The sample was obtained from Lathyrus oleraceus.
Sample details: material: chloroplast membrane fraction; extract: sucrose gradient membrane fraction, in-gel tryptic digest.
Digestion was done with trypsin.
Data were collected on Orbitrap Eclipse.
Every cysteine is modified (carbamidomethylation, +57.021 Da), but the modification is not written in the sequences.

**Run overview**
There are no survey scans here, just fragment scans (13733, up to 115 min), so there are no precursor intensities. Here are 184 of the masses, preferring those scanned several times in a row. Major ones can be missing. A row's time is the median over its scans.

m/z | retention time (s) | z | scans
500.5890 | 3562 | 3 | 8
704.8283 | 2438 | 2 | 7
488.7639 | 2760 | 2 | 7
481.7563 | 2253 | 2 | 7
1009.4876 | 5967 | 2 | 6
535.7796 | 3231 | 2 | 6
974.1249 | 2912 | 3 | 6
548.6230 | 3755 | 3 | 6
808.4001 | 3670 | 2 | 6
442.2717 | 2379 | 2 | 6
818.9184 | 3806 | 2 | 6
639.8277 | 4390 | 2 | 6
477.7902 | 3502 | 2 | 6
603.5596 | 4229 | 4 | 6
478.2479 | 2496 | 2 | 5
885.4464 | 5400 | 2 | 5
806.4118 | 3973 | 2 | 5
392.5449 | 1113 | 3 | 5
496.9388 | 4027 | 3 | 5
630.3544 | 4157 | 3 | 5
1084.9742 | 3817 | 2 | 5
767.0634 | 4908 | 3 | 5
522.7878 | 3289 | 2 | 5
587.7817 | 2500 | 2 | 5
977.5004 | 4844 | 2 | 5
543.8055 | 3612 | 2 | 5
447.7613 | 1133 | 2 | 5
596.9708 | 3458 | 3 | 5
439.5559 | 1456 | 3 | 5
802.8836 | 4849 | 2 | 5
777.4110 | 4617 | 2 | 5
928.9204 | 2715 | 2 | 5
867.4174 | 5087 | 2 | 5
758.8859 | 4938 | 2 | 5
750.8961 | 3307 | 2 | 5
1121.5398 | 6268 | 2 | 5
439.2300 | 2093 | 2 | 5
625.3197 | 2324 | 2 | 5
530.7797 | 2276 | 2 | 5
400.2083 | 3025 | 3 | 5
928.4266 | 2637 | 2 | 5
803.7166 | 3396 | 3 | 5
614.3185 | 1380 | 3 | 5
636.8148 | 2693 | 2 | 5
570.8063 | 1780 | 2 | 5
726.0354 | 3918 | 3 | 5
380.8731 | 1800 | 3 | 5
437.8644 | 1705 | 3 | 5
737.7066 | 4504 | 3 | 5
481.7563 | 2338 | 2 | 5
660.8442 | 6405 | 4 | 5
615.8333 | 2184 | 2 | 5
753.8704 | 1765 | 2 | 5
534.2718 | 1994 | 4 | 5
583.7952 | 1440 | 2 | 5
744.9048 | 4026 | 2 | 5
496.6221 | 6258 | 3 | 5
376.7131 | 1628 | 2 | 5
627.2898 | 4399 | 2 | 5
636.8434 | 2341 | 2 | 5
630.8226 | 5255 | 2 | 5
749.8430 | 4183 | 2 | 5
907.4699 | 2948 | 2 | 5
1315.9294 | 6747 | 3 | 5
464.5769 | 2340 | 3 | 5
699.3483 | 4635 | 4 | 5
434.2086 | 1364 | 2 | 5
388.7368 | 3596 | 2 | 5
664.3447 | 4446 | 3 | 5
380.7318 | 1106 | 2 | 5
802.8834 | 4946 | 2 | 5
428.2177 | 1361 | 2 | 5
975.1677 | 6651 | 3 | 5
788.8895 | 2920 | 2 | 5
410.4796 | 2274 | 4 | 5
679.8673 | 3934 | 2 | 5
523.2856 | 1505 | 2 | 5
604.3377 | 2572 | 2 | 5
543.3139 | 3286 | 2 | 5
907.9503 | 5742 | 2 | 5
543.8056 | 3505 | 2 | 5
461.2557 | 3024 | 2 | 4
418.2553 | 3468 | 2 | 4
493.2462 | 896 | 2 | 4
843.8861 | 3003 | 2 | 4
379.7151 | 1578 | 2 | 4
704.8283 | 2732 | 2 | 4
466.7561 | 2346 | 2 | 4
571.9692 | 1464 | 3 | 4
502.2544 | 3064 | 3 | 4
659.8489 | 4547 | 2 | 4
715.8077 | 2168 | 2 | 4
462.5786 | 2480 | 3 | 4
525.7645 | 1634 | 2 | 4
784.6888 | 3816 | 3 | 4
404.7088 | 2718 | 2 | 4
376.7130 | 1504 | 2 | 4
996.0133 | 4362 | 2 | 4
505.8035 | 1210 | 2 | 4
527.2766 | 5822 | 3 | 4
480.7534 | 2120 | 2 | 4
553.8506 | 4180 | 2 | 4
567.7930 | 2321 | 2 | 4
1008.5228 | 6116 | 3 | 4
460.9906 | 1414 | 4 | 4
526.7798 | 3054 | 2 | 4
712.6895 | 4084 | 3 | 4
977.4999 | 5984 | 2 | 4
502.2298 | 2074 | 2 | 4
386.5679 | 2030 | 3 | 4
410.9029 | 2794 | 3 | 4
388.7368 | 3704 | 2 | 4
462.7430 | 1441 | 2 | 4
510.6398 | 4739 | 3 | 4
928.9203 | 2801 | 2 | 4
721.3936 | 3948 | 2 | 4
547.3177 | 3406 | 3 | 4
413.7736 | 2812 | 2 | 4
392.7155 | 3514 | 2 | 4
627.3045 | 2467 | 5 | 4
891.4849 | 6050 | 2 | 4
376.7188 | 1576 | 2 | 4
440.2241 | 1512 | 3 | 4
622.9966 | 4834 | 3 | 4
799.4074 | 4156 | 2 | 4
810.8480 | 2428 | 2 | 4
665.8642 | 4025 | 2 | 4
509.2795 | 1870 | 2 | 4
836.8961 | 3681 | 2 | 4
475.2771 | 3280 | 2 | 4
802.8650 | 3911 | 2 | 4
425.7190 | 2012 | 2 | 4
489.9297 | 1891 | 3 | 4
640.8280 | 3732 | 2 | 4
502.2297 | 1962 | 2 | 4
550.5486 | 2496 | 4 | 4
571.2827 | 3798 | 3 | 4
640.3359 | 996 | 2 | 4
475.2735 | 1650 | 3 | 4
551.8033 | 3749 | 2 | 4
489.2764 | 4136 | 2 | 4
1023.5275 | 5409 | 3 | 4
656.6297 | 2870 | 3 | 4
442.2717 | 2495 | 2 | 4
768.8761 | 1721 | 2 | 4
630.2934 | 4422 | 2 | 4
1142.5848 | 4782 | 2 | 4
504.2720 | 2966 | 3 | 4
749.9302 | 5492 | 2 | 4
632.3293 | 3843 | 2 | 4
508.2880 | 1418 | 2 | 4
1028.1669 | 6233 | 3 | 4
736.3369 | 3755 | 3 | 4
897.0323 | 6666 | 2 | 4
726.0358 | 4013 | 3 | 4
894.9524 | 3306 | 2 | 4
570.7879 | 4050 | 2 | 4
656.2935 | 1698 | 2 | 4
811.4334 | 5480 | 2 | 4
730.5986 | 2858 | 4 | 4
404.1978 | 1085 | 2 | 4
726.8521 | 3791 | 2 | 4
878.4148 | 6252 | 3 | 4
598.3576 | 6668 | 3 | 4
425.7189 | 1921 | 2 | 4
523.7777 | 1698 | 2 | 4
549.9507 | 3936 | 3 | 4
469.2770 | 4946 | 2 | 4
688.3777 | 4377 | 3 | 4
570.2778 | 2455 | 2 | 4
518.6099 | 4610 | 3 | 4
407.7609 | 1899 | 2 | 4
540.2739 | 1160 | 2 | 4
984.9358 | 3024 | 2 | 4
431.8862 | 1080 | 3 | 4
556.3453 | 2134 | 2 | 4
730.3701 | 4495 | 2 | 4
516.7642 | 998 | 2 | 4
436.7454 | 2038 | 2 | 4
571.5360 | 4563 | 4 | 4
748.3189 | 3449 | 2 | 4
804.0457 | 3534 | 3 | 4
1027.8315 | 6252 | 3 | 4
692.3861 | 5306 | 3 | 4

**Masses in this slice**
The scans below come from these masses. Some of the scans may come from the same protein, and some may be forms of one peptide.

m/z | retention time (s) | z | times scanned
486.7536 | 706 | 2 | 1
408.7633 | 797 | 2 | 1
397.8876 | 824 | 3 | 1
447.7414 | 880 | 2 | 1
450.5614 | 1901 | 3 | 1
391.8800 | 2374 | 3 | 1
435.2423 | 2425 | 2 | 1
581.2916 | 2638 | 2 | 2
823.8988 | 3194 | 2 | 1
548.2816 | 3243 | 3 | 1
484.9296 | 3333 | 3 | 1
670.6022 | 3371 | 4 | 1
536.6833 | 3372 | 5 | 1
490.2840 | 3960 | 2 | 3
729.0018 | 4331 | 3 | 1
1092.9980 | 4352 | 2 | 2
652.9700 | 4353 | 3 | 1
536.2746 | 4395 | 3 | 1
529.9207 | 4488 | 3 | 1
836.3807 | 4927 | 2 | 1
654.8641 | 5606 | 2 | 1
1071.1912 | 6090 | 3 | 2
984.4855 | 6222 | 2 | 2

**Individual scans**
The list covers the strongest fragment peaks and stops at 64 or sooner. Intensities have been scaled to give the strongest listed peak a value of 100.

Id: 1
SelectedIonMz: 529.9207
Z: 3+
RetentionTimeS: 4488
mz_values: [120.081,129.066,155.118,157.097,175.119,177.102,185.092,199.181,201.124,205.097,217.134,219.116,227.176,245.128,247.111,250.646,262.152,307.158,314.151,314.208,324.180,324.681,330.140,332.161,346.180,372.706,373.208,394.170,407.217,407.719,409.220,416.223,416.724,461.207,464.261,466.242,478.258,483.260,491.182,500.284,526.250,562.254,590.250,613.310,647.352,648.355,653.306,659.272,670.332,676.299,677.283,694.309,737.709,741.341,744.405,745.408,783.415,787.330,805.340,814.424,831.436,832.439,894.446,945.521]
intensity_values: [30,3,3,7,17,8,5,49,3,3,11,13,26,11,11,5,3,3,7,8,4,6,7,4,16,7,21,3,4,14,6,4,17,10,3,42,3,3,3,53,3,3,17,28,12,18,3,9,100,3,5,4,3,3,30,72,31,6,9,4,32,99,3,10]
Fragment ions: 120.08 [immonium F] | 175.12 [y1] | 219.12 [a2] | 245.13 [y2-NH3] | 247.11 [b2] | 262.15 [y2] | 307.16 [y5^2] | 346.18 [b3] | 409.22 [y3] | 461.21 [b4] | 466.24 [y4] | 526.25 [b5-CH4SO] | 562.25 [a5] | 590.25 [b5] | 613.31 [y5] | 653.31 [y6-NH3] | 659.27 [b6-H2O] | 670.33 [y6] | 677.28 [b6] | 741.34 [b7-CH4SO] | 783.42 [y7] | 787.33 [b7-H2O] | 805.34 [b7] | 894.45 [y8-NH3]
Candidates, best first:
- M(ox)VVDESQLGFGFSR - 99%
From: Rieske domain-containing protein (KIW84_025467, A0A9D5BDL3)
Likely co-fragmented peptide: LLSPFPIDR [z=2] - 227.18 [b2] | 314.21 [b3] | 500.28 [y4] | 647.35 [y5] | 744.41 [y6] | 831.44 [y7]

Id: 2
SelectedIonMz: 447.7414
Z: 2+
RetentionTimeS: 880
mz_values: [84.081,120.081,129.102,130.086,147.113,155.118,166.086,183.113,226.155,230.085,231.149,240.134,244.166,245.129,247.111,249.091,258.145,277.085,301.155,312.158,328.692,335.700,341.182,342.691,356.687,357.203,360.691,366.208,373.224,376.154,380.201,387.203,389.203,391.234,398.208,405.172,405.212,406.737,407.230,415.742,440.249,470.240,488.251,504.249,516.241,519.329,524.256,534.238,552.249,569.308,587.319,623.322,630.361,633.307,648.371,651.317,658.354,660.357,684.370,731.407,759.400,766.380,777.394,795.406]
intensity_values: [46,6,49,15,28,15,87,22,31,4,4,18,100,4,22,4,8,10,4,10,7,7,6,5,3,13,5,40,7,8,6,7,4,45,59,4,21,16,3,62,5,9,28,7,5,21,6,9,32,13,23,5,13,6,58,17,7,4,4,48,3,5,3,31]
Fragment ions: 84.08 [immonium K-NH3] | 120.08 [immonium F] | 129.10 [y1-H2O] | 130.09 [y1-NH3] | 147.11 [y1] | 183.11 [b2-CH4SO] | 226.16 [y2-H2O] | 244.17 [y2] | 247.11 [b2] | 312.16 [b3-CH4SO] | 366.21 [y6-CH4SO^2] | 373.22 [y3-H2O] | 376.15 [b3] | 387.20 [int(EKF-H2O)] | 389.20 [y6-H2O^2] | 391.23 [y3] | 398.21 [y6^2] | 405.21 [int(EKF)] | 415.74 [precursor-CH4SO^2] | 440.25 [b4-CH4SO] | 504.25 [b4] | 519.33 [y4] | 552.25 [int(M(ox)EKF)] | 587.32 [b5-CH4SO] | 623.32 [a5] | 630.36 [y5-H2O] | 633.31 [b5-H2O] | 648.37 [y5] | 651.32 [b5] | 684.37 [b6-CH4SO] | 731.41 [y6-CH4SO] | 777.39 [y6-H2O] | 795.41 [y6]
Candidates, best first:
- VM(ox)EKFPK - 99%
From: Rhodanese-like domain-containing protein 11 (KIW84_053472, A0A9D4WSS5)

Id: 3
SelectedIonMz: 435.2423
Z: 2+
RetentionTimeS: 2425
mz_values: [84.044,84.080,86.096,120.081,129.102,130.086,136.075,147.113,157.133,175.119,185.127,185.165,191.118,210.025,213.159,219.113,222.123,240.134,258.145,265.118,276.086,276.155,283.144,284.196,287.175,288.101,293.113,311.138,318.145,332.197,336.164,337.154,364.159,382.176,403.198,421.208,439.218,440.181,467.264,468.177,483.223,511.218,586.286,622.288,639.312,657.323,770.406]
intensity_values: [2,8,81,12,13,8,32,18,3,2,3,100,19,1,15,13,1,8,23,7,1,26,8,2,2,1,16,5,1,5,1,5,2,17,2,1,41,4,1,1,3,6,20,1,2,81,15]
Fragment ions: 84.04 [immonium E-H2O] | 84.08 [immonium K-NH3] | 86.10 [immonium L/I] | 120.08 [immonium F] | 129.10 [y1-H2O] | 130.09 [y1-NH3] | 136.08 [immonium Y] | 147.11 [y1] | 157.13 [int(IA-CO)] | 185.13 [int(IA)] | 185.17 [a2] | 191.12 [int(AF-CO)] | 213.16 [b2] | 219.11 [int(AF)] | 258.15 [y2-H2O] | 265.12 [int(YE-CO)] | 276.16 [y2] | 283.14 [int(FY-CO)] | 284.20 [b3] | 293.11 [int(YE)] | 311.14 [int(FY)] | 332.20 [int(IAF)] | 382.18 [int(AFY)] | 421.21 [y3-H2O] | 439.22 [y3] | 440.18 [int(FYE)] | 511.22 [int(AFYE)] | 586.29 [y4] | 639.31 [y5-H2O] | 657.32 [y5] | 770.41 [y6]
Candidates, best first:
- VIAFYEK - 99%
From: lactoylglutathione lyase (KIW84_050742, A0A9D4WKA8)

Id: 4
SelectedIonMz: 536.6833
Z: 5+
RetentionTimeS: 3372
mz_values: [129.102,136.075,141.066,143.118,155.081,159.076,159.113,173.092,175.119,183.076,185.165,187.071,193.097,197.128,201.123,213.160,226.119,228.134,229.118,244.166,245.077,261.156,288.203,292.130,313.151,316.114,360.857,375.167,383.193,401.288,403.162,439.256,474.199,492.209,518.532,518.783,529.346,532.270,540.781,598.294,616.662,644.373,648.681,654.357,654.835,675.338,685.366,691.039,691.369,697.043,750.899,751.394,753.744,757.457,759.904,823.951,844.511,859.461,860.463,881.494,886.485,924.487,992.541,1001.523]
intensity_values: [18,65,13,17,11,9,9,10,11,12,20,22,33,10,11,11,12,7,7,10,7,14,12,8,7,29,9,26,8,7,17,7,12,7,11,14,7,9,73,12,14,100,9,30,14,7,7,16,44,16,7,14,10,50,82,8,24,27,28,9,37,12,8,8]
Fragment ions: 129.10 [y1-H2O] | 136.08 [immonium Y] | 173.09 [a2] | 183.08 [b2-H2O] | 261.16 [y2] | 292.13 [int(AGY)] | 360.86 [y9^3] | 403.16 [b4-H2O] | 439.26 [int(PLLD)] | 474.20 [b5-H2O] | 492.21 [b5] | 532.27 [y9-NH3^2] | 540.78 [y9^2] | 598.29 [y10^2] | 616.66 [y16^3] | 654.36 [y17^3] | 654.84 [y11^2] | 697.04 [y18^3] | 750.90 [y13-H2O^2] | 751.39 [y13-NH3^2] | 753.74 [y20^3] | 759.90 [y13^2] | 823.95 [y14^2] | 924.49 [y16^2]
Candidates, best first:
- EAGYAVQLSNKPLLDVRPSNEHNK - 90%
From: Rhodanese-like domain-containing protein 11 (KIW84_053472, A0A9D4WSS5)

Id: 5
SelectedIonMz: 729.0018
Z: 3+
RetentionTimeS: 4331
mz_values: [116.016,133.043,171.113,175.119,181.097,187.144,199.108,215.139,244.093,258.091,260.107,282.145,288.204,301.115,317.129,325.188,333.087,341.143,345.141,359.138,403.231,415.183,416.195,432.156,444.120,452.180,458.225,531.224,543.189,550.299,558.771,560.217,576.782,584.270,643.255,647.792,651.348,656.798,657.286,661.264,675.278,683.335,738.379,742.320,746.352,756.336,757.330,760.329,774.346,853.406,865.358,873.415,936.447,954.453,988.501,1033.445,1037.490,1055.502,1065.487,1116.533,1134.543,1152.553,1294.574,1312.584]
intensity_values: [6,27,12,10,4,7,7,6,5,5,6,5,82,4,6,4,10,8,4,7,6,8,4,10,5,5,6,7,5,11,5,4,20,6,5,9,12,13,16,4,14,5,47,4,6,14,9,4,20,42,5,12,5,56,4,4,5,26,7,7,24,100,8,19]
Fragment ions: 133.04 [immonium C(cam)] | 171.11 [int(PT-CO)] | 175.12 [y1] | 181.10 [int(PT-H2O)] | 187.14 [a2] | 199.11 [int(PT)] | 215.14 [b2] | 244.09 [int(QD)] | 258.09 [int(CP)] | 260.11 [int(CV)] | 288.20 [y2] | 301.12 [int(QDG)] | 317.13 [int(GCV)] | 325.19 [b3-H2O] | 333.09 [int(DGC)] | 345.14 [int(TQD)] | 359.14 [int(CPT)] | 403.23 [y3] | 415.18 [int(PTTD)] | 416.20 [int(GCVV)] | 432.16 [int(DGCV)] | 458.23 [b4] | 550.30 [y4] | 576.78 [y10^2] | 647.79 [y11-H2O^2] | 651.35 [y5] | 656.80 [y11^2] | 675.28 [b6] | 738.38 [y6] | 746.35 [a7] | 756.34 [b7-H2O] | 774.35 [b7] | 853.41 [y7] | 873.42 [b8] | 936.45 [y8-H2O] | 954.45 [y8] | 1033.45 [b9] | 1037.49 [y9-H2O] | 1055.50 [y9] | 1134.54 [y10-H2O] | 1152.55 [y10] | 1294.57 [y11-H2O] | 1312.58 [y11]
Candidates, best first:
- LTQDGCVVCPTTDSTFDLR - 99%
From: Rieske domain-containing protein (KIW84_025467, A0A9D5BDL3)

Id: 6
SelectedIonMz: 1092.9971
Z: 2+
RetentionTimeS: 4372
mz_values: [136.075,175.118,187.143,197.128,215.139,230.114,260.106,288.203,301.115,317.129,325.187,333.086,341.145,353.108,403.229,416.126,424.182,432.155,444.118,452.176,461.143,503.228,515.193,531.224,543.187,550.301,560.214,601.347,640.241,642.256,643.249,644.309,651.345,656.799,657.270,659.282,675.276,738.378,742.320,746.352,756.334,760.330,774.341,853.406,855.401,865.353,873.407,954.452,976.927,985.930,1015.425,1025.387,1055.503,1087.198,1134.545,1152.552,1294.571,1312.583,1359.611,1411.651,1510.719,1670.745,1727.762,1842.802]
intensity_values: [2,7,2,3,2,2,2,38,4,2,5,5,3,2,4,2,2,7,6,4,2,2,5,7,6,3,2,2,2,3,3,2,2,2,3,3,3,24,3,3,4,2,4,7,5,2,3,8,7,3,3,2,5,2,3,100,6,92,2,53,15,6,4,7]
Same neutral mass as scan 5, in a different charge state. Recurring here: scan 5's y5, y6, y7, y8, y9, y10, y11 and y11^2.
Fragment ions: 175.12 [y1] | 187.14 [a2] | 197.13 [b2-H2O] | 215.14 [b2] | 230.11 [int(TQ)] | 260.11 [int(CV)] | 288.20 [y2] | 301.12 [int(QDG)] | 317.13 [int(GCV)] | 325.19 [b3-H2O] | 333.09 [int(DGC)] | 403.23 [y3] | 432.16 [int(DGCV)] | 461.14 [int(QDGC)] | 550.30 [y4] | 651.35 [y5] | 656.80 [y11^2] | 657.27 [b6-H2O] | 675.28 [b6] | 738.38 [y6] | 746.35 [a7] | 756.33 [b7-H2O] | 774.34 [b7] | 853.41 [y7] | 855.40 [b8-H2O] | 873.41 [b8] | 954.45 [y8] | 976.93 [y17-H2O^2] | 985.93 [y17^2] | 1015.43 [b9-H2O] | 1055.50 [y9] | 1134.55 [y10-H2O] | 1152.55 [y10] | 1294.57 [y11-H2O] | 1312.58 [y11] | 1411.65 [y12] | 1510.72 [y13] | 1670.75 [y14] | 1727.76 [y15] | 1842.80 [y16]
Candidates, best first:
- LTQDGCVVCPTTDSTFDLR - 99%
From: Rieske domain-containing protein (KIW84_025467, A0A9D5BDL3)

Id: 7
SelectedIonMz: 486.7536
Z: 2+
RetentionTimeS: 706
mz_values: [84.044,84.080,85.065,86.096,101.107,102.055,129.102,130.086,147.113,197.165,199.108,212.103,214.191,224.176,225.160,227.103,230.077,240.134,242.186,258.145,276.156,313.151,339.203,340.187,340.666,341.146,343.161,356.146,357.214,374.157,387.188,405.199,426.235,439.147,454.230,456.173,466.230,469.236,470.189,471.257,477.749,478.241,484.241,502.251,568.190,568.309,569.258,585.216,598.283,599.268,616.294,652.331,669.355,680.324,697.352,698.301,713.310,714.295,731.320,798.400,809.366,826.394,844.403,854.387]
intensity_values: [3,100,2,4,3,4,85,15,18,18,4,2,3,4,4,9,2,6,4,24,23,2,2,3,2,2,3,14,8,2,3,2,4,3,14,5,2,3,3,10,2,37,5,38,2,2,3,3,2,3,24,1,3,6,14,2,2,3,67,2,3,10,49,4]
Fragment ions: 84.04 [immonium E-H2O] | 84.08 [immonium K-NH3] | 86.10 [immonium L/I] | 101.11 [a1] | 102.06 [immonium E] | 129.10 [y1-H2O] | 130.09 [y1-NH3] | 147.11 [y1] | 199.11 [int(PE-CO)] | 212.10 [int(NP)] | 214.19 [a2] | 224.18 [b2-H2O] | 225.16 [b2-NH3] | 227.10 [int(PE)] | 230.08 [int(DN)] | 242.19 [b2] | 258.15 [y2-H2O] | 276.16 [y2] | 339.20 [b3-H2O] | 340.19 [b3-NH3] | 340.67 [b6-NH3^2] | 341.15 [int(NPE)] | 343.16 [int(IDN)] | 356.15 [int(PEE)] | 357.21 [b3] | 387.19 [y3-H2O] | 405.20 [y3] | 454.23 [b4-NH3] | 456.17 [int(DNPE)] | 470.19 [int(NPEE)] | 471.26 [b4] | 477.75 [precursor-H2O^2] | 478.24 [precursor-NH3^2] | 484.24 [y4-H2O] | 502.25 [y4] | 568.31 [b5] | 598.28 [y5-H2O] | 599.27 [y5-NH3] | 616.29 [y5] | 669.36 [a6] | 680.32 [b6-NH3] | 697.35 [b6] | 713.31 [y6-H2O] | 714.30 [y6-NH3] | 731.32 [y6] | 798.40 [a7] | 809.37 [b7-NH3] | 826.39 [b7] | 844.40 [y7]
Candidates, best first:
- KIDNPEEK - 99%
From: lactoylglutathione lyase (KIW84_050742, A0A9D4WKA8)

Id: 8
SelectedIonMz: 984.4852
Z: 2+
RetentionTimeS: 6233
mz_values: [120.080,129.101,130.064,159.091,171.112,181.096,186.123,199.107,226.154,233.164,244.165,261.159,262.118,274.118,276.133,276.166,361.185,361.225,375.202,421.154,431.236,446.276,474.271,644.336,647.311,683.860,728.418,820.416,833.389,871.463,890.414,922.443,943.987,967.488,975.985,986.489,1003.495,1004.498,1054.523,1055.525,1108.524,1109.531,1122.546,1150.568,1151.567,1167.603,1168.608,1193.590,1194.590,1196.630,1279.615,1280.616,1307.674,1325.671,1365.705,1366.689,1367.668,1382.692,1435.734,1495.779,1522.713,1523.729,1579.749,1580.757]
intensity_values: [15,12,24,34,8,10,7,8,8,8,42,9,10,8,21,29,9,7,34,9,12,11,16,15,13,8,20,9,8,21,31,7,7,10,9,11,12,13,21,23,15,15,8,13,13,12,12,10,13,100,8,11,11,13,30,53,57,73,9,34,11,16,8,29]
Fragment ions: 120.08 [immonium F] | 159.09 [immonium W] | 276.13 [b3] | 431.24 [y3] | 647.31 [y5] | 833.39 [y6] | 890.41 [y7] | 1003.50 [y8] | 1004.50 [y8 M+1] | 1150.57 [y9] | 1151.57 [y9 M+1] | 1279.62 [y10] | 1280.62 [y10 M+1] | 1522.71 [y13] | 1523.73 [y13 M+1] | 1579.75 [y14]
Candidates, best first:
- FAGIGGVSEFLGWTDQQR - 99%
From: Rhodanese-like domain-containing protein 11 (KIW84_053472, A0A9D4WSS5)
Likely co-fragmented peptide: KVTNFAM(ox)GGWWSGM(ox)PTLSFDNSFLPK [z=3] - 244.17 [y2] | 820.42 [y7] | 922.44 [b9] | 967.49 [y8] | 1054.52 [y9] | 1108.52 [b10] | 1167.60 [y10] | 1365.71 [y12]

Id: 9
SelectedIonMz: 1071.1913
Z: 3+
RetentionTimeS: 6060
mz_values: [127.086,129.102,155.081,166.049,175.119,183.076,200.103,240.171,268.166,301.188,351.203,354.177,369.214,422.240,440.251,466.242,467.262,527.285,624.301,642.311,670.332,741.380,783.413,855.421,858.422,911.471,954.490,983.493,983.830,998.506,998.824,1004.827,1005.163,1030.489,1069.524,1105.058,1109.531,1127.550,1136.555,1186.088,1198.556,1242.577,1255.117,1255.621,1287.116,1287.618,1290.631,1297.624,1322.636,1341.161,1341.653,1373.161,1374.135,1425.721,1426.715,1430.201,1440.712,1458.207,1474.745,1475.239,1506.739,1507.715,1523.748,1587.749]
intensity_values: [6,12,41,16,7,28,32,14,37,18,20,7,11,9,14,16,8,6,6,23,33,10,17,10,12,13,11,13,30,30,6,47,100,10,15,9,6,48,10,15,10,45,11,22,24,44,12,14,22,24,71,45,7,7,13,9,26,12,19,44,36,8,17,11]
Compared with scan 1, the neutral mass is about 1623.81 Da heavier. Shared peaks include that scan's y1, y4, y6 and y7.
Fragment ions: 127.09 [int(PG-CO)] | 155.08 [int(PG)] | 175.12 [y1] | 183.08 [b2-NH3] | 200.10 [b2] | 268.17 [int(PGI)] | 354.18 [b4] | 369.21 [int(PGIT)] | 440.25 [int(PGITA)] | 466.24 [y4] | 467.26 [b5] | 527.29 [int(PGITAS)] | 670.33 [y6] | 783.41 [y7] | 858.42 [y15^2] | 911.47 [y8] | 998.51 [y9] | 1004.83 [y28^3] | 1005.16 [y28^3 M+1] | 1109.53 [y10-H2O] | 1127.55 [y10] | 1136.56 [y20^2] | 1186.09 [y21^2] | 1242.58 [y11] | 1255.12 [y23-CH4SO^2] | 1255.62 [y23-CH4SO^2 M+1] | 1287.12 [y23^2] | 1287.62 [y23^2 M+1] | 1290.63 [y24-CH4SO^2] | 1322.64 [y24^2] | 1341.16 [y25-CH4SO^2] | 1341.65 [y12] | 1373.16 [y25^2] | 1440.71 [y13] | 1458.21 [y27^2] | 1474.75 [y28-CH4SO^2] | 1475.24 [y28-CH4SO^2 M+1] | 1506.74 [y28^2] | 1523.75 [y14-CH4SO] | 1587.75 [y14]
Candidates, best first:
- AQPGITASDVNVDEVKM(ox)VVDESQLGFGFSR - 99%
From: Rieske domain-containing protein (KIW84_025467, A0A9D5BDL3)

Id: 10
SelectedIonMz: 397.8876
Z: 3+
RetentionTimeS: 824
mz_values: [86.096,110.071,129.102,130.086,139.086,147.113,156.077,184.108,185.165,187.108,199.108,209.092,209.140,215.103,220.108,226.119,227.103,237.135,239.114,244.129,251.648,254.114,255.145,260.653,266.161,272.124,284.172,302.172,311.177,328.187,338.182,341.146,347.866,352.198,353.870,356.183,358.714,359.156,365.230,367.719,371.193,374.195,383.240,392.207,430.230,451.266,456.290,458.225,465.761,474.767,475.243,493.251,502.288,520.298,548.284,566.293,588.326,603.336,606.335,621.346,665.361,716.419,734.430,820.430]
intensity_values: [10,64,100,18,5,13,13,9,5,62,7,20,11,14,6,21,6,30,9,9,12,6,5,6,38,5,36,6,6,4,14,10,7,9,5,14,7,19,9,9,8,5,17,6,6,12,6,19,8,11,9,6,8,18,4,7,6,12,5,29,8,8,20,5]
Fragment ions: 86.10 [immonium L/I] | 110.07 [immonium H] | 129.10 [y1-H2O] | 130.09 [y1-NH3] | 147.11 [y1] | 187.11 [int(DV-CO)] | 209.14 [int(HV-CO)] | 215.10 [int(DV)] | 226.12 [b2-H2O] | 227.10 [b2-NH3] | 237.14 [int(HV)] | 239.11 [int(TH)] | 244.13 [b2] | 260.65 [y4^2] | 266.16 [y2-H2O] | 284.17 [y2] | 302.17 [y5-H2O^2] | 311.18 [y5^2] | 328.19 [int(DVL)] | 338.18 [int(THV)] | 341.15 [b3-H2O] | 352.20 [int(LTH)] | 358.71 [y6-H2O^2] | 359.16 [b3] | 365.23 [y3-H2O] | 367.72 [y6^2] | 374.20 [int(HVH)] | 383.24 [y3] | 430.23 [a4] | 451.27 [int(VLTH)] | 458.23 [b4] | 465.76 [y8-H2O^2] | 474.77 [y8^2] | 475.24 [int(THVH)] | 502.29 [y4-H2O] | 520.30 [y4] | 603.34 [y5-H2O] | 621.35 [y5] | 716.42 [y6-H2O] | 734.43 [y6]
Candidates, best first:
- DKDVLTHVHK - 99%
From: PsbP C-terminal domain-containing protein (KIW84_055748, A0A9D5AK63)

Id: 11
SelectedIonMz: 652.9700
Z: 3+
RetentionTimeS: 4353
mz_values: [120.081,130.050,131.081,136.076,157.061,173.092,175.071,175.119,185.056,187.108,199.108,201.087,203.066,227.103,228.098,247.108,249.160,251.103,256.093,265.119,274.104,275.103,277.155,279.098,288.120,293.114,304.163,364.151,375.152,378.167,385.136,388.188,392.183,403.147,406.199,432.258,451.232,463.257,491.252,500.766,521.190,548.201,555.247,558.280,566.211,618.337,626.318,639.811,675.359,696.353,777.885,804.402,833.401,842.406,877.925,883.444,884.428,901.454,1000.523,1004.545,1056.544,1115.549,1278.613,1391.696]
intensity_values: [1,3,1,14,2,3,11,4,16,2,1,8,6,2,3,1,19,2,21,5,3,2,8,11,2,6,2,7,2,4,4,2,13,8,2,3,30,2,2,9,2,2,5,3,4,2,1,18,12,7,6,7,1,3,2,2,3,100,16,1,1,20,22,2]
Fragment ions: 136.08 [immonium Y] | 173.09 [int(AE-CO)] | 175.07 [a2] | 175.12 [y1] | 185.06 [b2-H2O] | 199.11 [int(PE-CO)] | 201.09 [int(AE)] | 203.07 [b2] | 227.10 [int(PE)] | 249.16 [int(YI-CO)] | 251.10 [int(YD-CO)] | 256.09 [b3-H2O] | 265.12 [int(EY-CO)] | 274.10 [b3] | 275.10 [int(EY-H2O)] | 277.16 [int(YI)] | 279.10 [int(YD)] | 288.12 [int(SAE)] | 293.11 [int(EY)] | 304.16 [y2] | 364.15 [int(AEY)] | 375.15 [a4] | 378.17 [int(YDV)] | 385.14 [b4-H2O] | 388.19 [int(EYI-H2O)] | 392.18 [int(IYD)] | 403.15 [b4] | 406.20 [int(EYI)] | 432.26 [y3] | 451.23 [y7^2] | 491.25 [int(IYDV)] | 500.77 [y8^2] | 548.20 [b5-H2O] | 555.25 [int(YIYD)] | 558.28 [y9^2] | 566.21 [b5] | 618.34 [y4] | 639.81 [y10^2] | 675.36 [y5] | 696.35 [y11^2] | 777.89 [y12^2] | 804.40 [y6] | 833.40 [y13-H2O^2] | 842.41 [y13^2] | 877.93 [y14^2] | 883.44 [y7-H2O] | 884.43 [y7-NH3] | 901.45 [y7] | 1000.52 [y8] | 1115.55 [y9] | 1278.61 [y10] | 1391.70 [y11]
Candidates, best first:
- DSAEYIYDVPEGWKER - 99%
From: PsbP C-terminal domain-containing protein (KIW84_055748, A0A9D5AK63)

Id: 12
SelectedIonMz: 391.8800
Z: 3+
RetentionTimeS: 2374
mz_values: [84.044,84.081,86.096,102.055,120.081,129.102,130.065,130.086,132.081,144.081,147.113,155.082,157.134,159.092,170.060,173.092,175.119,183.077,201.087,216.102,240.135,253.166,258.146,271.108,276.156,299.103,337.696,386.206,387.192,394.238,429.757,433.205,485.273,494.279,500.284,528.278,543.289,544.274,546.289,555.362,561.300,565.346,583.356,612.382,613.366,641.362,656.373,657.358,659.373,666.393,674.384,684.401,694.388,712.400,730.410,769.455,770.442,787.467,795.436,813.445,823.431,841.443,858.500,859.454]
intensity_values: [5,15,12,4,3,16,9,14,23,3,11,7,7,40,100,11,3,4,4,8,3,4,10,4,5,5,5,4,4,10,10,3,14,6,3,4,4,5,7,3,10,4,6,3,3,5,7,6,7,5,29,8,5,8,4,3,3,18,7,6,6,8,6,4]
Fragment ions: 84.04 [immonium E-H2O] | 84.08 [immonium K-NH3] | 86.10 [immonium L/I] | 102.06 [immonium E] | 129.10 [y1-H2O] | 130.09 [y1-NH3] | 147.11 [y1] | 159.09 [immonium W] | 173.09 [int(EA-CO)] | 183.08 [int(EA-H2O)] | 201.09 [int(EA)] | 258.15 [y2-H2O] | 276.16 [y2] | 337.70 [y5^2] | 386.21 [precursor-NH3^3] | 387.19 [y3-H2O] | 394.24 [y6^2] | 429.76 [y7^2] | 485.27 [y8-H2O^2] | 494.28 [y8^2] | 528.28 [int(LREE)] | 543.29 [y4-H2O] | 544.27 [y4-NH3] | 561.30 [y4] | 656.37 [y5-H2O] | 657.36 [y5-NH3] | 674.38 [y5] | 769.46 [y6-H2O] | 770.44 [y6-NH3] | 787.47 [y6] | 858.50 [y7]
Candidates, best first:
- WEALLREEK - 99%
From: Rhodanese-like domain-containing protein 11 (KIW84_053472, A0A9D4WSS5)

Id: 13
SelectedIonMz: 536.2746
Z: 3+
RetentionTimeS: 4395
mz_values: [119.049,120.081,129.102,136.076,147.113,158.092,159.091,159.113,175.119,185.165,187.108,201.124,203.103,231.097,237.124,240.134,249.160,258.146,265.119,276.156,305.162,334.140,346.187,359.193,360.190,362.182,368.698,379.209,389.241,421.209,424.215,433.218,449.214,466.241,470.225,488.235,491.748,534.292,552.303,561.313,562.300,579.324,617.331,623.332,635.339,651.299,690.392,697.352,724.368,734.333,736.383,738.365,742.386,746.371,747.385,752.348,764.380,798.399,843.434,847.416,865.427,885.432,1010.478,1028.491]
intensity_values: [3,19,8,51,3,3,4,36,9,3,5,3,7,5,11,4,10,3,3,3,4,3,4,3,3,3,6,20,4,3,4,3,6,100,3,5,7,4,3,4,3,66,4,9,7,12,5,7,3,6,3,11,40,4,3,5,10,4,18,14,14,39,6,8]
Fragment ions: 120.08 [immonium F] | 136.08 [immonium Y] | 158.09 [y1-NH3] | 175.12 [y1] | 201.12 [int(LS)] | 203.10 [a2] | 231.10 [b2] | 237.12 [int(TY-CO)] | 240.13 [int(EK-H2O)] | 258.15 [int(EK)] | 265.12 [int(TY)] | 305.16 [y2-NH3] | 359.19 [b3] | 362.18 [y3-NH3] | 379.21 [y3] | 421.21 [int(KEY)] | 424.22 [b7-H2O^2] | 433.22 [b7^2] | 449.21 [y4-NH3] | 466.24 [y4] | 470.23 [b4-H2O] | 488.24 [b4] | 534.29 [int(KEYL)] | 561.31 [y5-H2O] | 562.30 [y5-NH3] | 579.32 [y5] | 651.30 [b5] | 736.38 [a6] | 742.39 [y6] | 746.37 [b6-H2O] | 764.38 [b6] | 843.43 [y7] | 847.42 [b7-H2O] | 865.43 [b7] | 1010.48 [b8-H2O] | 1028.49 [b8]
Candidates, best first:
- TEKEYLTYLSGFR - 99%
From: PsbP C-terminal domain-containing protein (KIW84_055748, A0A9D5AK63)

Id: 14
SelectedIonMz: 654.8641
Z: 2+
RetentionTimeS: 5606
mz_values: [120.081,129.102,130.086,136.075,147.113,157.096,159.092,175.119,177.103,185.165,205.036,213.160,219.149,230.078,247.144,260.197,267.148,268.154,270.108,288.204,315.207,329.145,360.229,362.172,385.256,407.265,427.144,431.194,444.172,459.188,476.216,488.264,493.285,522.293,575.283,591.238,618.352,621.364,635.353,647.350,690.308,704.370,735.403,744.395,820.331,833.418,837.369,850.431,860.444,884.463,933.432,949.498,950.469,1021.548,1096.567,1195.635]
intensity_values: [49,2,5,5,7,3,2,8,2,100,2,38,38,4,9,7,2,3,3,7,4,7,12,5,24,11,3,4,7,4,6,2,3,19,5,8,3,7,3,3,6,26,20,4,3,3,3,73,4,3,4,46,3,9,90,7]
Fragment ions: 120.08 [immonium F] | 129.10 [y1-H2O] | 130.09 [y1-NH3] | 147.11 [y1] | 185.17 [a2] | 213.16 [b2] | 219.15 [int(VF-CO)] | 230.08 [int(DN)] | 247.14 [int(VF)] | 260.20 [y2] | 329.15 [int(VDN)] | 360.23 [b3] | 362.17 [int(FVD)] | 407.27 [y3] | 444.17 [int(DNVD)] | 476.22 [int(FVDN)] | 522.29 [y4] | 621.36 [y5] | 735.40 [y6] | 850.43 [y7] | 949.50 [y8] | 1096.57 [y9] | 1195.64 [y10]
Candidates, best first:
- LVFVDNVDFLK - 99%
From: lactoylglutathione lyase (KIW84_050742, A0A9D4WKA8)

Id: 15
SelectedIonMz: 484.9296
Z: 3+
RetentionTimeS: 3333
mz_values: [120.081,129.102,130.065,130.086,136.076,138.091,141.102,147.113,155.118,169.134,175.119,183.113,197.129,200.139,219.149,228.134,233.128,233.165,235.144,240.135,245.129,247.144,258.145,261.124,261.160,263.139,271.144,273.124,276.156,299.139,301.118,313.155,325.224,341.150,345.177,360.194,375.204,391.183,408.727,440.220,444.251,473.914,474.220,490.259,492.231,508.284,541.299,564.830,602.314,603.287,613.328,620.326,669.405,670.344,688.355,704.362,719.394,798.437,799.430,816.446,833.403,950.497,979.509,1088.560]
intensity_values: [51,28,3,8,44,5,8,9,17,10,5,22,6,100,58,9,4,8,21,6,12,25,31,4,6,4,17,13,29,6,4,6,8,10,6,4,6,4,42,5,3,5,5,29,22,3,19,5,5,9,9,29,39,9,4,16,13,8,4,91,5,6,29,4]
Fragment ions: 120.08 [immonium F] | 129.10 [y1-H2O] | 130.09 [y1-NH3] | 136.08 [immonium Y] | 147.11 [y1] | 169.13 [int(PV-CO)] | 197.13 [int(PV)] | 200.14 [a2] | 219.15 [int(FV-CO)] | 228.13 [b2] | 233.13 [int(YP-CO)] | 233.17 [int(LF-CO)] | 235.14 [int(VY-CO)] | 247.14 [int(FV)] | 258.15 [y2-H2O] | 261.12 [int(YP)] | 261.16 [int(LF)] | 263.14 [int(VY)] | 276.16 [y2] | 325.22 [int(PVK)] | 345.18 [int(KTD)] | 360.19 [int(VYP)] | 375.20 [b3] | 391.18 [y3] | 408.73 [y7^2] | 474.22 [y4-H2O] | 490.26 [y8^2] | 492.23 [y4] | 541.30 [int(PVKTD)] | 602.31 [y5-H2O] | 613.33 [y10^2] | 620.33 [y5] | 670.34 [int(PVKTDE)] | 719.39 [y6] | 798.44 [y7-H2O] | 816.45 [y7] | 979.51 [y8]
Candidates, best first:
- NLFVYPVKTDEK - 99%
From: Rieske domain-containing protein (KIW84_025467, A0A9D5BDL3)

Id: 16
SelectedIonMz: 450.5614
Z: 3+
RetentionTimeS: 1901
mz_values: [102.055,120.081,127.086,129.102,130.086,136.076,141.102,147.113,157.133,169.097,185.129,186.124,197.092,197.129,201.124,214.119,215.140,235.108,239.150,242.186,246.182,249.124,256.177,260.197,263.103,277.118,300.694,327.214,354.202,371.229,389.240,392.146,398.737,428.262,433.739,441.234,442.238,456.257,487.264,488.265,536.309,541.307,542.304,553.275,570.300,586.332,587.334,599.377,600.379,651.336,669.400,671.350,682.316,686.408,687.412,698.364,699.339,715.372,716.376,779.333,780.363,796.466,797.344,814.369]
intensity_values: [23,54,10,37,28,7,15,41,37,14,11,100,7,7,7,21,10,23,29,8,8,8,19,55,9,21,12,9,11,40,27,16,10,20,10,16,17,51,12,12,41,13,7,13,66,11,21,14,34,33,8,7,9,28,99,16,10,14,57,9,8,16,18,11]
Fragment ions: 102.06 [immonium E] | 120.08 [b2-NH3^2] | 129.10 [y1-H2O] | 130.09 [y1-NH3] | 147.11 [y1] | 239.15 [b2-NH3] | 242.19 [y2-H2O] | 256.18 [b2] | 260.20 [y2] | 327.21 [b3] | 371.23 [y3-H2O] | 389.24 [y3] | 392.15 [int(EDF)] | 428.26 [a4] | 456.26 [b4] | 536.31 [y4] | 542.30 [a5] | 553.28 [b5-NH3] | 570.30 [b5] | 651.34 [y5] | 671.35 [a6] | 682.32 [b6-NH3] | 699.34 [b6] | 797.34 [b7-NH3] | 814.37 [b7]
Candidates, best first:
- VRAENEDFELK - 99%
From: Rhodanese-like domain-containing protein 11 (KIW84_053472, A0A9D4WSS5)

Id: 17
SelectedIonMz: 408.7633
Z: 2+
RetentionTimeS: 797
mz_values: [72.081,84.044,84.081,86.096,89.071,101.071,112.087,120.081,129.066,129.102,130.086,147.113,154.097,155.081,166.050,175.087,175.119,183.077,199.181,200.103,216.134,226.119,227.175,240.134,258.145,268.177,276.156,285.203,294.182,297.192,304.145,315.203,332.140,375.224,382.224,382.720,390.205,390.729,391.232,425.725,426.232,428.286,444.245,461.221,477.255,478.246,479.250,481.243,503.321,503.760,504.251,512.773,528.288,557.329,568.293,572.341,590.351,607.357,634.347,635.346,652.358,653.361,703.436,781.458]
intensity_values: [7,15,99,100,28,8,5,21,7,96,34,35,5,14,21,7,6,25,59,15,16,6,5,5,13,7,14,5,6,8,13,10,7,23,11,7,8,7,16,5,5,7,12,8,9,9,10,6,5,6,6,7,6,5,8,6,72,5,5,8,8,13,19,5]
Fragment ions: 72.08 [immonium V] | 84.04 [immonium E-H2O] | 84.08 [immonium K-NH3] | 86.10 [immonium L/I] | 129.10 [y1-H2O] | 130.09 [y1-NH3] | 147.11 [y1] | 199.18 [a2] | 227.18 [b2] | 258.15 [y2-H2O] | 276.16 [y2] | 297.19 [int(SKV-H2O)] | 315.20 [int(SKV)] | 375.22 [y3] | 428.29 [int(ISKV)] | 444.25 [int(SKVE)] | 503.32 [y4] | 572.34 [y5-H2O] | 590.35 [y5] | 703.44 [y6]
Candidates, best first:
- LISKVEK - 95%
From: PsbP C-terminal domain-containing protein (KIW84_055748, A0A9D5AK63)

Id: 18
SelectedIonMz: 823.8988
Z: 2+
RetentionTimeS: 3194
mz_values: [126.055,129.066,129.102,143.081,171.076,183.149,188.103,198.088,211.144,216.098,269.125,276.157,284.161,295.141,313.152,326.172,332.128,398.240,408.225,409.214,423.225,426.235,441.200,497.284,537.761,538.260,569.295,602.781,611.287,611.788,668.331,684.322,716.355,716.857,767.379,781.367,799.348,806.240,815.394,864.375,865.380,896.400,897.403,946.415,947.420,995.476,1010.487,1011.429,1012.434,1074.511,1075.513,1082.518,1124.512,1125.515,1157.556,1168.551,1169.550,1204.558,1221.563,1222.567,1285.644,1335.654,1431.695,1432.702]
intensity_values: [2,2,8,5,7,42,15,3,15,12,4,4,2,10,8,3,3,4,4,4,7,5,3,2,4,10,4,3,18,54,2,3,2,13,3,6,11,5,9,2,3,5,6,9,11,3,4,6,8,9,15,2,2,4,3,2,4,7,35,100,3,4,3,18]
Fragment ions: 188.10 [a2] | 198.09 [b2-H2O] | 216.10 [b2] | 276.16 [y2] | 295.14 [b3-H2O] | 313.15 [b3] | 326.17 [int(PID)] | 398.24 [a4] | 408.23 [b4-H2O] | 423.23 [y3] | 426.24 [b4] | 441.20 [int(PIDD)] | 569.30 [int(PIDDK)] | 611.29 [y10^2] | 684.32 [int(PIDDKD)] | 716.36 [y12^2] | 781.37 [y6] | 815.39 [precursor-NH3^2] | 896.40 [y7] | 1011.43 [y8] | 1124.51 [y9] | 1221.56 [y10] | 1431.70 [y12]
Candidates, best first:
- NTPIPIDDKDDFKE - 99%
From: Sodium/pyruvate cotransporter bass2 (KIW84_041444, A0A9D5ALA9)

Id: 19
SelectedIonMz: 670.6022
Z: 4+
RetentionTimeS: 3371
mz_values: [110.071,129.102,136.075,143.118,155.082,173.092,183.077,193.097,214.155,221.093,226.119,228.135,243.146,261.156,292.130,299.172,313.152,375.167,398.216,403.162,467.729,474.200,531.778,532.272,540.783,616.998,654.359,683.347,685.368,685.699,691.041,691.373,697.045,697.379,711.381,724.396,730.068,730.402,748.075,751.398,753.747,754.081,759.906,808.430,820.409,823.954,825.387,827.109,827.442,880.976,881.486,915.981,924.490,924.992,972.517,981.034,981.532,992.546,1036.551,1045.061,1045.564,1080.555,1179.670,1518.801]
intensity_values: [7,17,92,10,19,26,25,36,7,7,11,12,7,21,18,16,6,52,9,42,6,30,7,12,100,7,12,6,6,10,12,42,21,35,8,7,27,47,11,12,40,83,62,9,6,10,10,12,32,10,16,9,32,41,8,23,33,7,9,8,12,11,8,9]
The same neutral mass as scan 4, at another charge and at about the same time. The peaks in common include that scan's y2, y9^2, y13^2, y14^2, y16^2, y17^3, y18^3 and y20^3.
Fragment ions: 110.07 [immonium H] | 129.10 [y1-H2O] | 136.08 [immonium Y] | 173.09 [a2] | 183.08 [b2-H2O] | 193.10 [int(GY-CO)] | 221.09 [int(GY)] | 228.14 [int(VQ)] | 243.15 [y2-H2O] | 261.16 [y2] | 292.13 [int(AGY)] | 299.17 [int(AVQ)] | 398.22 [y3] | 403.16 [b4-H2O] | 474.20 [b5-H2O] | 531.78 [y9-H2O^2] | 532.27 [y9-NH3^2] | 540.78 [y9^2] | 654.36 [y17^3] | 697.05 [y18^3] | 697.38 [y18^3 M+1] | 711.38 [y12^2] | 730.07 [y19^3] | 730.40 [y19^3 M+1] | 751.40 [y13-NH3^2] | 753.75 [y20^3] | 754.08 [y20^3 M+1] | 759.91 [y13^2] | 823.95 [y14^2] | 825.39 [y7] | 827.11 [y22^3] | 827.44 [y22^3 M+1] | 880.98 [y15^2] | 915.98 [y16-NH3^2] | 924.49 [y16^2] | 924.99 [y16^2 M+1] | 972.52 [y17-NH3^2] | 981.03 [y17^2] | 981.53 [y17^2 M+1] | 1036.55 [y18-NH3^2] | 1045.06 [y18^2] | 1045.56 [y18^2 M+1] | 1080.56 [y9] | 1518.80 [y13]
Candidates, best first:
- EAGYAVQLSNKPLLDVRPSNEHNK - 99%
From: Rhodanese-like domain-containing protein 11 (KIW84_053472, A0A9D4WSS5)

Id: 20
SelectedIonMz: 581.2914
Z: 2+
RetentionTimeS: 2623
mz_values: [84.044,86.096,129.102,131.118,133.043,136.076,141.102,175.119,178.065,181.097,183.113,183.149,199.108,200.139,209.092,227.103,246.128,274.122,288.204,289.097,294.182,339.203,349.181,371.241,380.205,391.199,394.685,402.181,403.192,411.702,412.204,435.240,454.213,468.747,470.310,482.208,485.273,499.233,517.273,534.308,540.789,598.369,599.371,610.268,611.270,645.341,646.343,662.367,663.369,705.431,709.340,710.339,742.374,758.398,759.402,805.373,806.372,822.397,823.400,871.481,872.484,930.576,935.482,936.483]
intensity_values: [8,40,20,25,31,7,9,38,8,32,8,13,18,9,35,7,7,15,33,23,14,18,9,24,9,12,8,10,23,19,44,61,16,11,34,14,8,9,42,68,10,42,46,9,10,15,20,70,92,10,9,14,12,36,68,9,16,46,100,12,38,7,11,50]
Fragment ions: 84.04 [immonium E-H2O] | 86.10 [immonium L/I] | 133.04 [immonium C(cam)] | 175.12 [y1] | 199.11 [a2] | 209.09 [b2-H2O] | 227.10 [b2] | 288.20 [y2] | 371.24 [y3-CH4SO] | 402.18 [int(LCQ)] | 403.19 [y6-NH3^2] | 411.70 [y6^2] | 435.24 [y3] | 470.31 [y4-CH4SO] | 482.21 [b4-H2O] | 499.23 [int(PLCQ)] | 534.31 [y4] | 598.37 [y5-CH4SO] | 610.27 [b5-H2O] | 645.34 [y5-NH3] | 662.37 [y5] | 709.34 [b6-H2O] | 758.40 [y6-CH4SO] | 805.37 [y6-NH3] | 822.40 [y6] | 871.48 [y7-CH4SO] | 935.48 [y7]
Candidates, best first:
- EPLCQVM(ox)LR - 99%
From: lactoylglutathione lyase (KIW84_050742, A0A9D4WKA8)

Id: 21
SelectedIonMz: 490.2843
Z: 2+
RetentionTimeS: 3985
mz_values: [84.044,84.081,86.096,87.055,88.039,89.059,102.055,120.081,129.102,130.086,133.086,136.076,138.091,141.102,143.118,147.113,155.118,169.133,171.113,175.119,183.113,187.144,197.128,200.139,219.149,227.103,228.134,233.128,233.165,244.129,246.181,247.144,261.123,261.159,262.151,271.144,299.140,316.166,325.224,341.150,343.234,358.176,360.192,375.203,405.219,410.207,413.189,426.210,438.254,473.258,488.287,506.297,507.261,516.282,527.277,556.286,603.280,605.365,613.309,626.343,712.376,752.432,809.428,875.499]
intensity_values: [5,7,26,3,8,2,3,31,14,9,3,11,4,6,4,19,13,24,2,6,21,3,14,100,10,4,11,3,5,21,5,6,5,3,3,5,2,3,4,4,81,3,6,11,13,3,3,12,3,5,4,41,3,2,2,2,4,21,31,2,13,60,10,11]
Compared with scan 15, the neutral mass is about 473.21 Da lighter. The peaks in common include that scan's b2, b3 and y1. Shifted by that mass: that scan's y6 to 246.18 (y2 here), y7 to 343.23 (y3 here), y8 to 506.30 (y4 here).
Fragment ions: 84.08 [immonium K-NH3] | 86.10 [immonium L/I] | 87.06 [a1] | 120.08 [immonium F] | 129.10 [y1-H2O] | 130.09 [y1-NH3] | 136.08 [immonium Y] | 147.11 [y1] | 169.13 [int(PV-CO)] | 197.13 [int(PV)] | 200.14 [a2] | 219.15 [int(FV-CO)] | 228.13 [b2] | 233.13 [int(YP-CO)] | 233.17 [int(LF-CO)] | 246.18 [y2] | 247.14 [int(FV)] | 261.12 [int(YP)] | 261.16 [int(LF)] | 325.22 [y3-H2O] | 343.23 [y3] | 358.18 [b3-NH3] | 360.19 [int(VYP)] | 375.20 [b3] | 410.21 [int(FVY)] | 488.29 [y4-H2O] | 506.30 [y4] | 507.26 [int(FVYP)] | 605.37 [y5] | 752.43 [y6]
Candidates, best first:
- NLFVYPVK - 99%
From: Rieske domain-containing protein (KIW84_025467, A0A9D5BDL3)

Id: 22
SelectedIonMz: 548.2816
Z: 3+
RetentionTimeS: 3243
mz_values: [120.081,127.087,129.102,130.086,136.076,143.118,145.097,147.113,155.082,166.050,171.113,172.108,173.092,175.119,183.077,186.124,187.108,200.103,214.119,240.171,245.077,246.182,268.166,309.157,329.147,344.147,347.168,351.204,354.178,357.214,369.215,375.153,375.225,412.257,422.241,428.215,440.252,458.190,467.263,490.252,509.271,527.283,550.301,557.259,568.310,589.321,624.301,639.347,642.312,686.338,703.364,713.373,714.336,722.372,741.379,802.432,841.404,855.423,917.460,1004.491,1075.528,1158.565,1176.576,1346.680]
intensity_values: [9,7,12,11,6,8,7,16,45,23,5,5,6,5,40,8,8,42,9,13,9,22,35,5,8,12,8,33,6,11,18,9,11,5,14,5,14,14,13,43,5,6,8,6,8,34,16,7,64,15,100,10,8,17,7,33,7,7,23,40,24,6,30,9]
Against scan 9, this peptide measures about 1568.73 Da lighter. Shared peaks include scan 9's b2, b4 and b5. Moved by the same mass, divided by the ion's charge: that scan's y28^2 to 722.37 (y14^2 here).
Fragment ions: 127.09 [int(PG-CO)] | 129.10 [y1-H2O] | 130.09 [y1-NH3] | 143.12 [int(GI-CO)] | 145.10 [int(TA-CO)] | 147.11 [y1] | 155.08 [int(PG)] | 171.11 [int(GI)] | 172.11 [a2] | 173.09 [int(TA)] | 183.08 [b2-NH3] | 186.12 [int(VN-CO)] | 200.10 [b2] | 214.12 [int(VN)] | 245.08 [int(DE)] | 246.18 [y2] | 268.17 [int(PGI)] | 329.15 [int(DVN)] | 344.15 [int(VDE)] | 354.18 [b4] | 357.21 [y3-H2O] | 369.22 [int(PGIT)] | 375.15 [int(TASD)] | 375.23 [y3] | 428.22 [int(DVNV)] | 440.25 [int(PGITA)] | 458.19 [int(NVDE)] | 467.26 [b5] | 490.25 [y4] | 527.28 [int(PGITAS)] | 550.30 [b6-H2O] | 568.31 [b6] | 589.32 [y5] | 639.35 [b7] | 686.34 [y6-NH3] | 703.36 [y6] | 713.37 [y14-H2O^2] | 722.37 [y14^2] | 802.43 [y7] | 841.40 [b9] | 917.46 [y8] | 1004.49 [y9] | 1075.53 [y10] | 1158.57 [y11-H2O] | 1176.58 [y11] | 1346.68 [y13]
Candidates, best first:
- AQPGITASDVNVDEVK - 99%
From: Rieske domain-containing protein (KIW84_025467, A0A9D5BDL3)

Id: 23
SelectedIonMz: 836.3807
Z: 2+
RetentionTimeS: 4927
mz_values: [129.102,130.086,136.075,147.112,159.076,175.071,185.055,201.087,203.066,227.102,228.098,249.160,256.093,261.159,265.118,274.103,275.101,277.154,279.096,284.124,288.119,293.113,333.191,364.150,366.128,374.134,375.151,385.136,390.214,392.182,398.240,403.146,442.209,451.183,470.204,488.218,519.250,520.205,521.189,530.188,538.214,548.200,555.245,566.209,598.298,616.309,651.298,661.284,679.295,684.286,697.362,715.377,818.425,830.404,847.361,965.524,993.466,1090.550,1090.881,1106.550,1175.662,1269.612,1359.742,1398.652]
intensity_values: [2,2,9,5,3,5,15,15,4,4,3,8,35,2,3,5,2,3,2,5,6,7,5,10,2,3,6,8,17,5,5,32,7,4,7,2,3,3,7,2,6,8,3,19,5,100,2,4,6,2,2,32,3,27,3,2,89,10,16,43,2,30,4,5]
Against scan 11, this peptide measures about 285.14 Da lighter. Recurring here: that scan's b2, b3, b4 and b5. Shifted by that mass: that scan's y3 to 147.11 (y1 here), y4 to 333.19 (y2 here), y5 to 390.21 (y3 here), y6 to 519.25 (y4 here), y7 to 616.31 (y5 here).
Fragment ions: 129.10 [y1-H2O] | 130.09 [y1-NH3] | 136.08 [immonium Y] | 147.11 [y1] | 159.08 [int(SA)] | 175.07 [a2] | 185.06 [b2-H2O] | 201.09 [int(AE)] | 203.07 [b2] | 227.10 [int(PE)] | 249.16 [int(YI-CO)] | 256.09 [b3-H2O] | 265.12 [int(EY-CO)] | 274.10 [b3] | 275.10 [int(EY-H2O)] | 277.15 [int(YI)] | 279.10 [int(YD)] | 284.12 [int(PEG)] | 288.12 [int(SAE)] | 293.11 [int(EY)] | 333.19 [y2] | 364.15 [int(AEY)] | 375.15 [a4] | 385.14 [b4-H2O] | 390.21 [y3] | 392.18 [int(IYD)] | 403.15 [b4] | 451.18 [int(SAEY)] | 470.20 [int(PEGW)] | 519.25 [y4] | 538.21 [a5] | 548.20 [b5-H2O] | 555.25 [int(YIYD)] | 566.21 [b5] | 598.30 [y5-H2O] | 616.31 [y5] | 651.30 [a6] | 661.28 [b6-H2O] | 679.30 [b6] | 697.36 [y6-H2O] | 715.38 [y6] | 830.40 [y7] | 993.47 [y8] | 1106.55 [y9] | 1269.61 [y10] | 1398.65 [y11]
Candidates, best first:
- DSAEYIYDVPEGWK - 99%
From: PsbP C-terminal domain-containing protein (KIW84_055748, A0A9D5AK63)

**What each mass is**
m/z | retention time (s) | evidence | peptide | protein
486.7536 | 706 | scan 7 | KIDNPEEK | lactoylglutathione lyase (A0A9D4WKA8)
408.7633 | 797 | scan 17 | LISKVEK | PsbP C-terminal domain-containing protein (A0A9D5AK63)
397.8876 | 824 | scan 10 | DKDVLTHVHK | PsbP C-terminal domain-containing protein (A0A9D5AK63)
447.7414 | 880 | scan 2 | VM(ox)EKFPK | Rhodanese-like domain-containing protein 11 (A0A9D4WSS5)
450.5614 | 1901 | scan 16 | VRAENEDFELK | Rhodanese-like domain-containing protein 11 (A0A9D4WSS5)
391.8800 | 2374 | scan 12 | WEALLREEK | Rhodanese-like domain-containing protein 11 (A0A9D4WSS5)
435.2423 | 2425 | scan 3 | VIAFYEK | lactoylglutathione lyase (A0A9D4WKA8)
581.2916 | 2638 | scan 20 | EPLCQVM(ox)LR | lactoylglutathione lyase (A0A9D4WKA8)
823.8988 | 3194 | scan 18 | NTPIPIDDKDDFKE | Sodium/pyruvate cotransporter bass2 (A0A9D5ALA9)
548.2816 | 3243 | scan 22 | AQPGITASDVNVDEVK | Rieske domain-containing protein (A0A9D5BDL3)
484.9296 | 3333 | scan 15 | NLFVYPVKTDEK | Rieske domain-containing protein (A0A9D5BDL3)
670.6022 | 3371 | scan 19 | EAGYAVQLSNKPLLDVRPSNEHNK | Rhodanese-like domain-containing protein 11 (A0A9D4WSS5)
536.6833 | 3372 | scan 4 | EAGYAVQLSNKPLLDVRPSNEHNK | Rhodanese-like domain-containing protein 11 (A0A9D4WSS5)
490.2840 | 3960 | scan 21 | NLFVYPVK | Rieske domain-containing protein (A0A9D5BDL3)
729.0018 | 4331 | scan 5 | LTQDGCVVCPTTDSTFDLR | Rieske domain-containing protein (A0A9D5BDL3)
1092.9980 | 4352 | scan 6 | LTQDGCVVCPTTDSTFDLR | Rieske domain-containing protein (A0A9D5BDL3)
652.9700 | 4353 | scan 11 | DSAEYIYDVPEGWKER | PsbP C-terminal domain-containing protein (A0A9D5AK63)
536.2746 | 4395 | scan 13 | TEKEYLTYLSGFR | PsbP C-terminal domain-containing protein (A0A9D5AK63)
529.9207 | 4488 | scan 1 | M(ox)VVDESQLGFGFSR | Rieske domain-containing protein (A0A9D5BDL3)
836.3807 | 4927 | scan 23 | DSAEYIYDVPEGWK | PsbP C-terminal domain-containing protein (A0A9D5AK63)
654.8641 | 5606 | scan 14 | LVFVDNVDFLK | lactoylglutathione lyase (A0A9D4WKA8)
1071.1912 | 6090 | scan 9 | AQPGITASDVNVDEVKM(ox)VVDESQLGFGFSR | Rieske domain-containing protein (A0A9D5BDL3)
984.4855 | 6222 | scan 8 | FAGIGGVSEFLGWTDQQR | Rhodanese-like domain-containing protein 11 (A0A9D4WSS5)

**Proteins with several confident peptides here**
- Scans 1, 5, 6, 9, 15, 21 and 22: 6 peptides of Rieske domain-containing protein (KIW84_025467, A0A9D5BDL3). These scans cover residues 127-145, 168-179 and 203-232 of its 278 residues.
- Scans 2, 4, 8, 12, 16 and 19: 5 peptides of Rhodanese-like domain-containing protein 11 (KIW84_053472, A0A9D4WSS5). These scans cover residues 55-65, 77-85, 93-116, 168-174 and 228-245 of its 290 residues.
- Scans 3, 7, 14 and 20: 4 peptides of lactoylglutathione lyase (KIW84_050742, A0A9D4WKA8). These scans cover residues 221-229, 236-242, 251-258 and 341-351 of its 354 residues.
- Scans 10, 11, 13, 17 and 23: 5 peptides of PsbP C-terminal domain-containing protein (KIW84_055748, A0A9D5AK63). These scans cover residues 98-120, 136-148 and 228-237 of its 243 residues.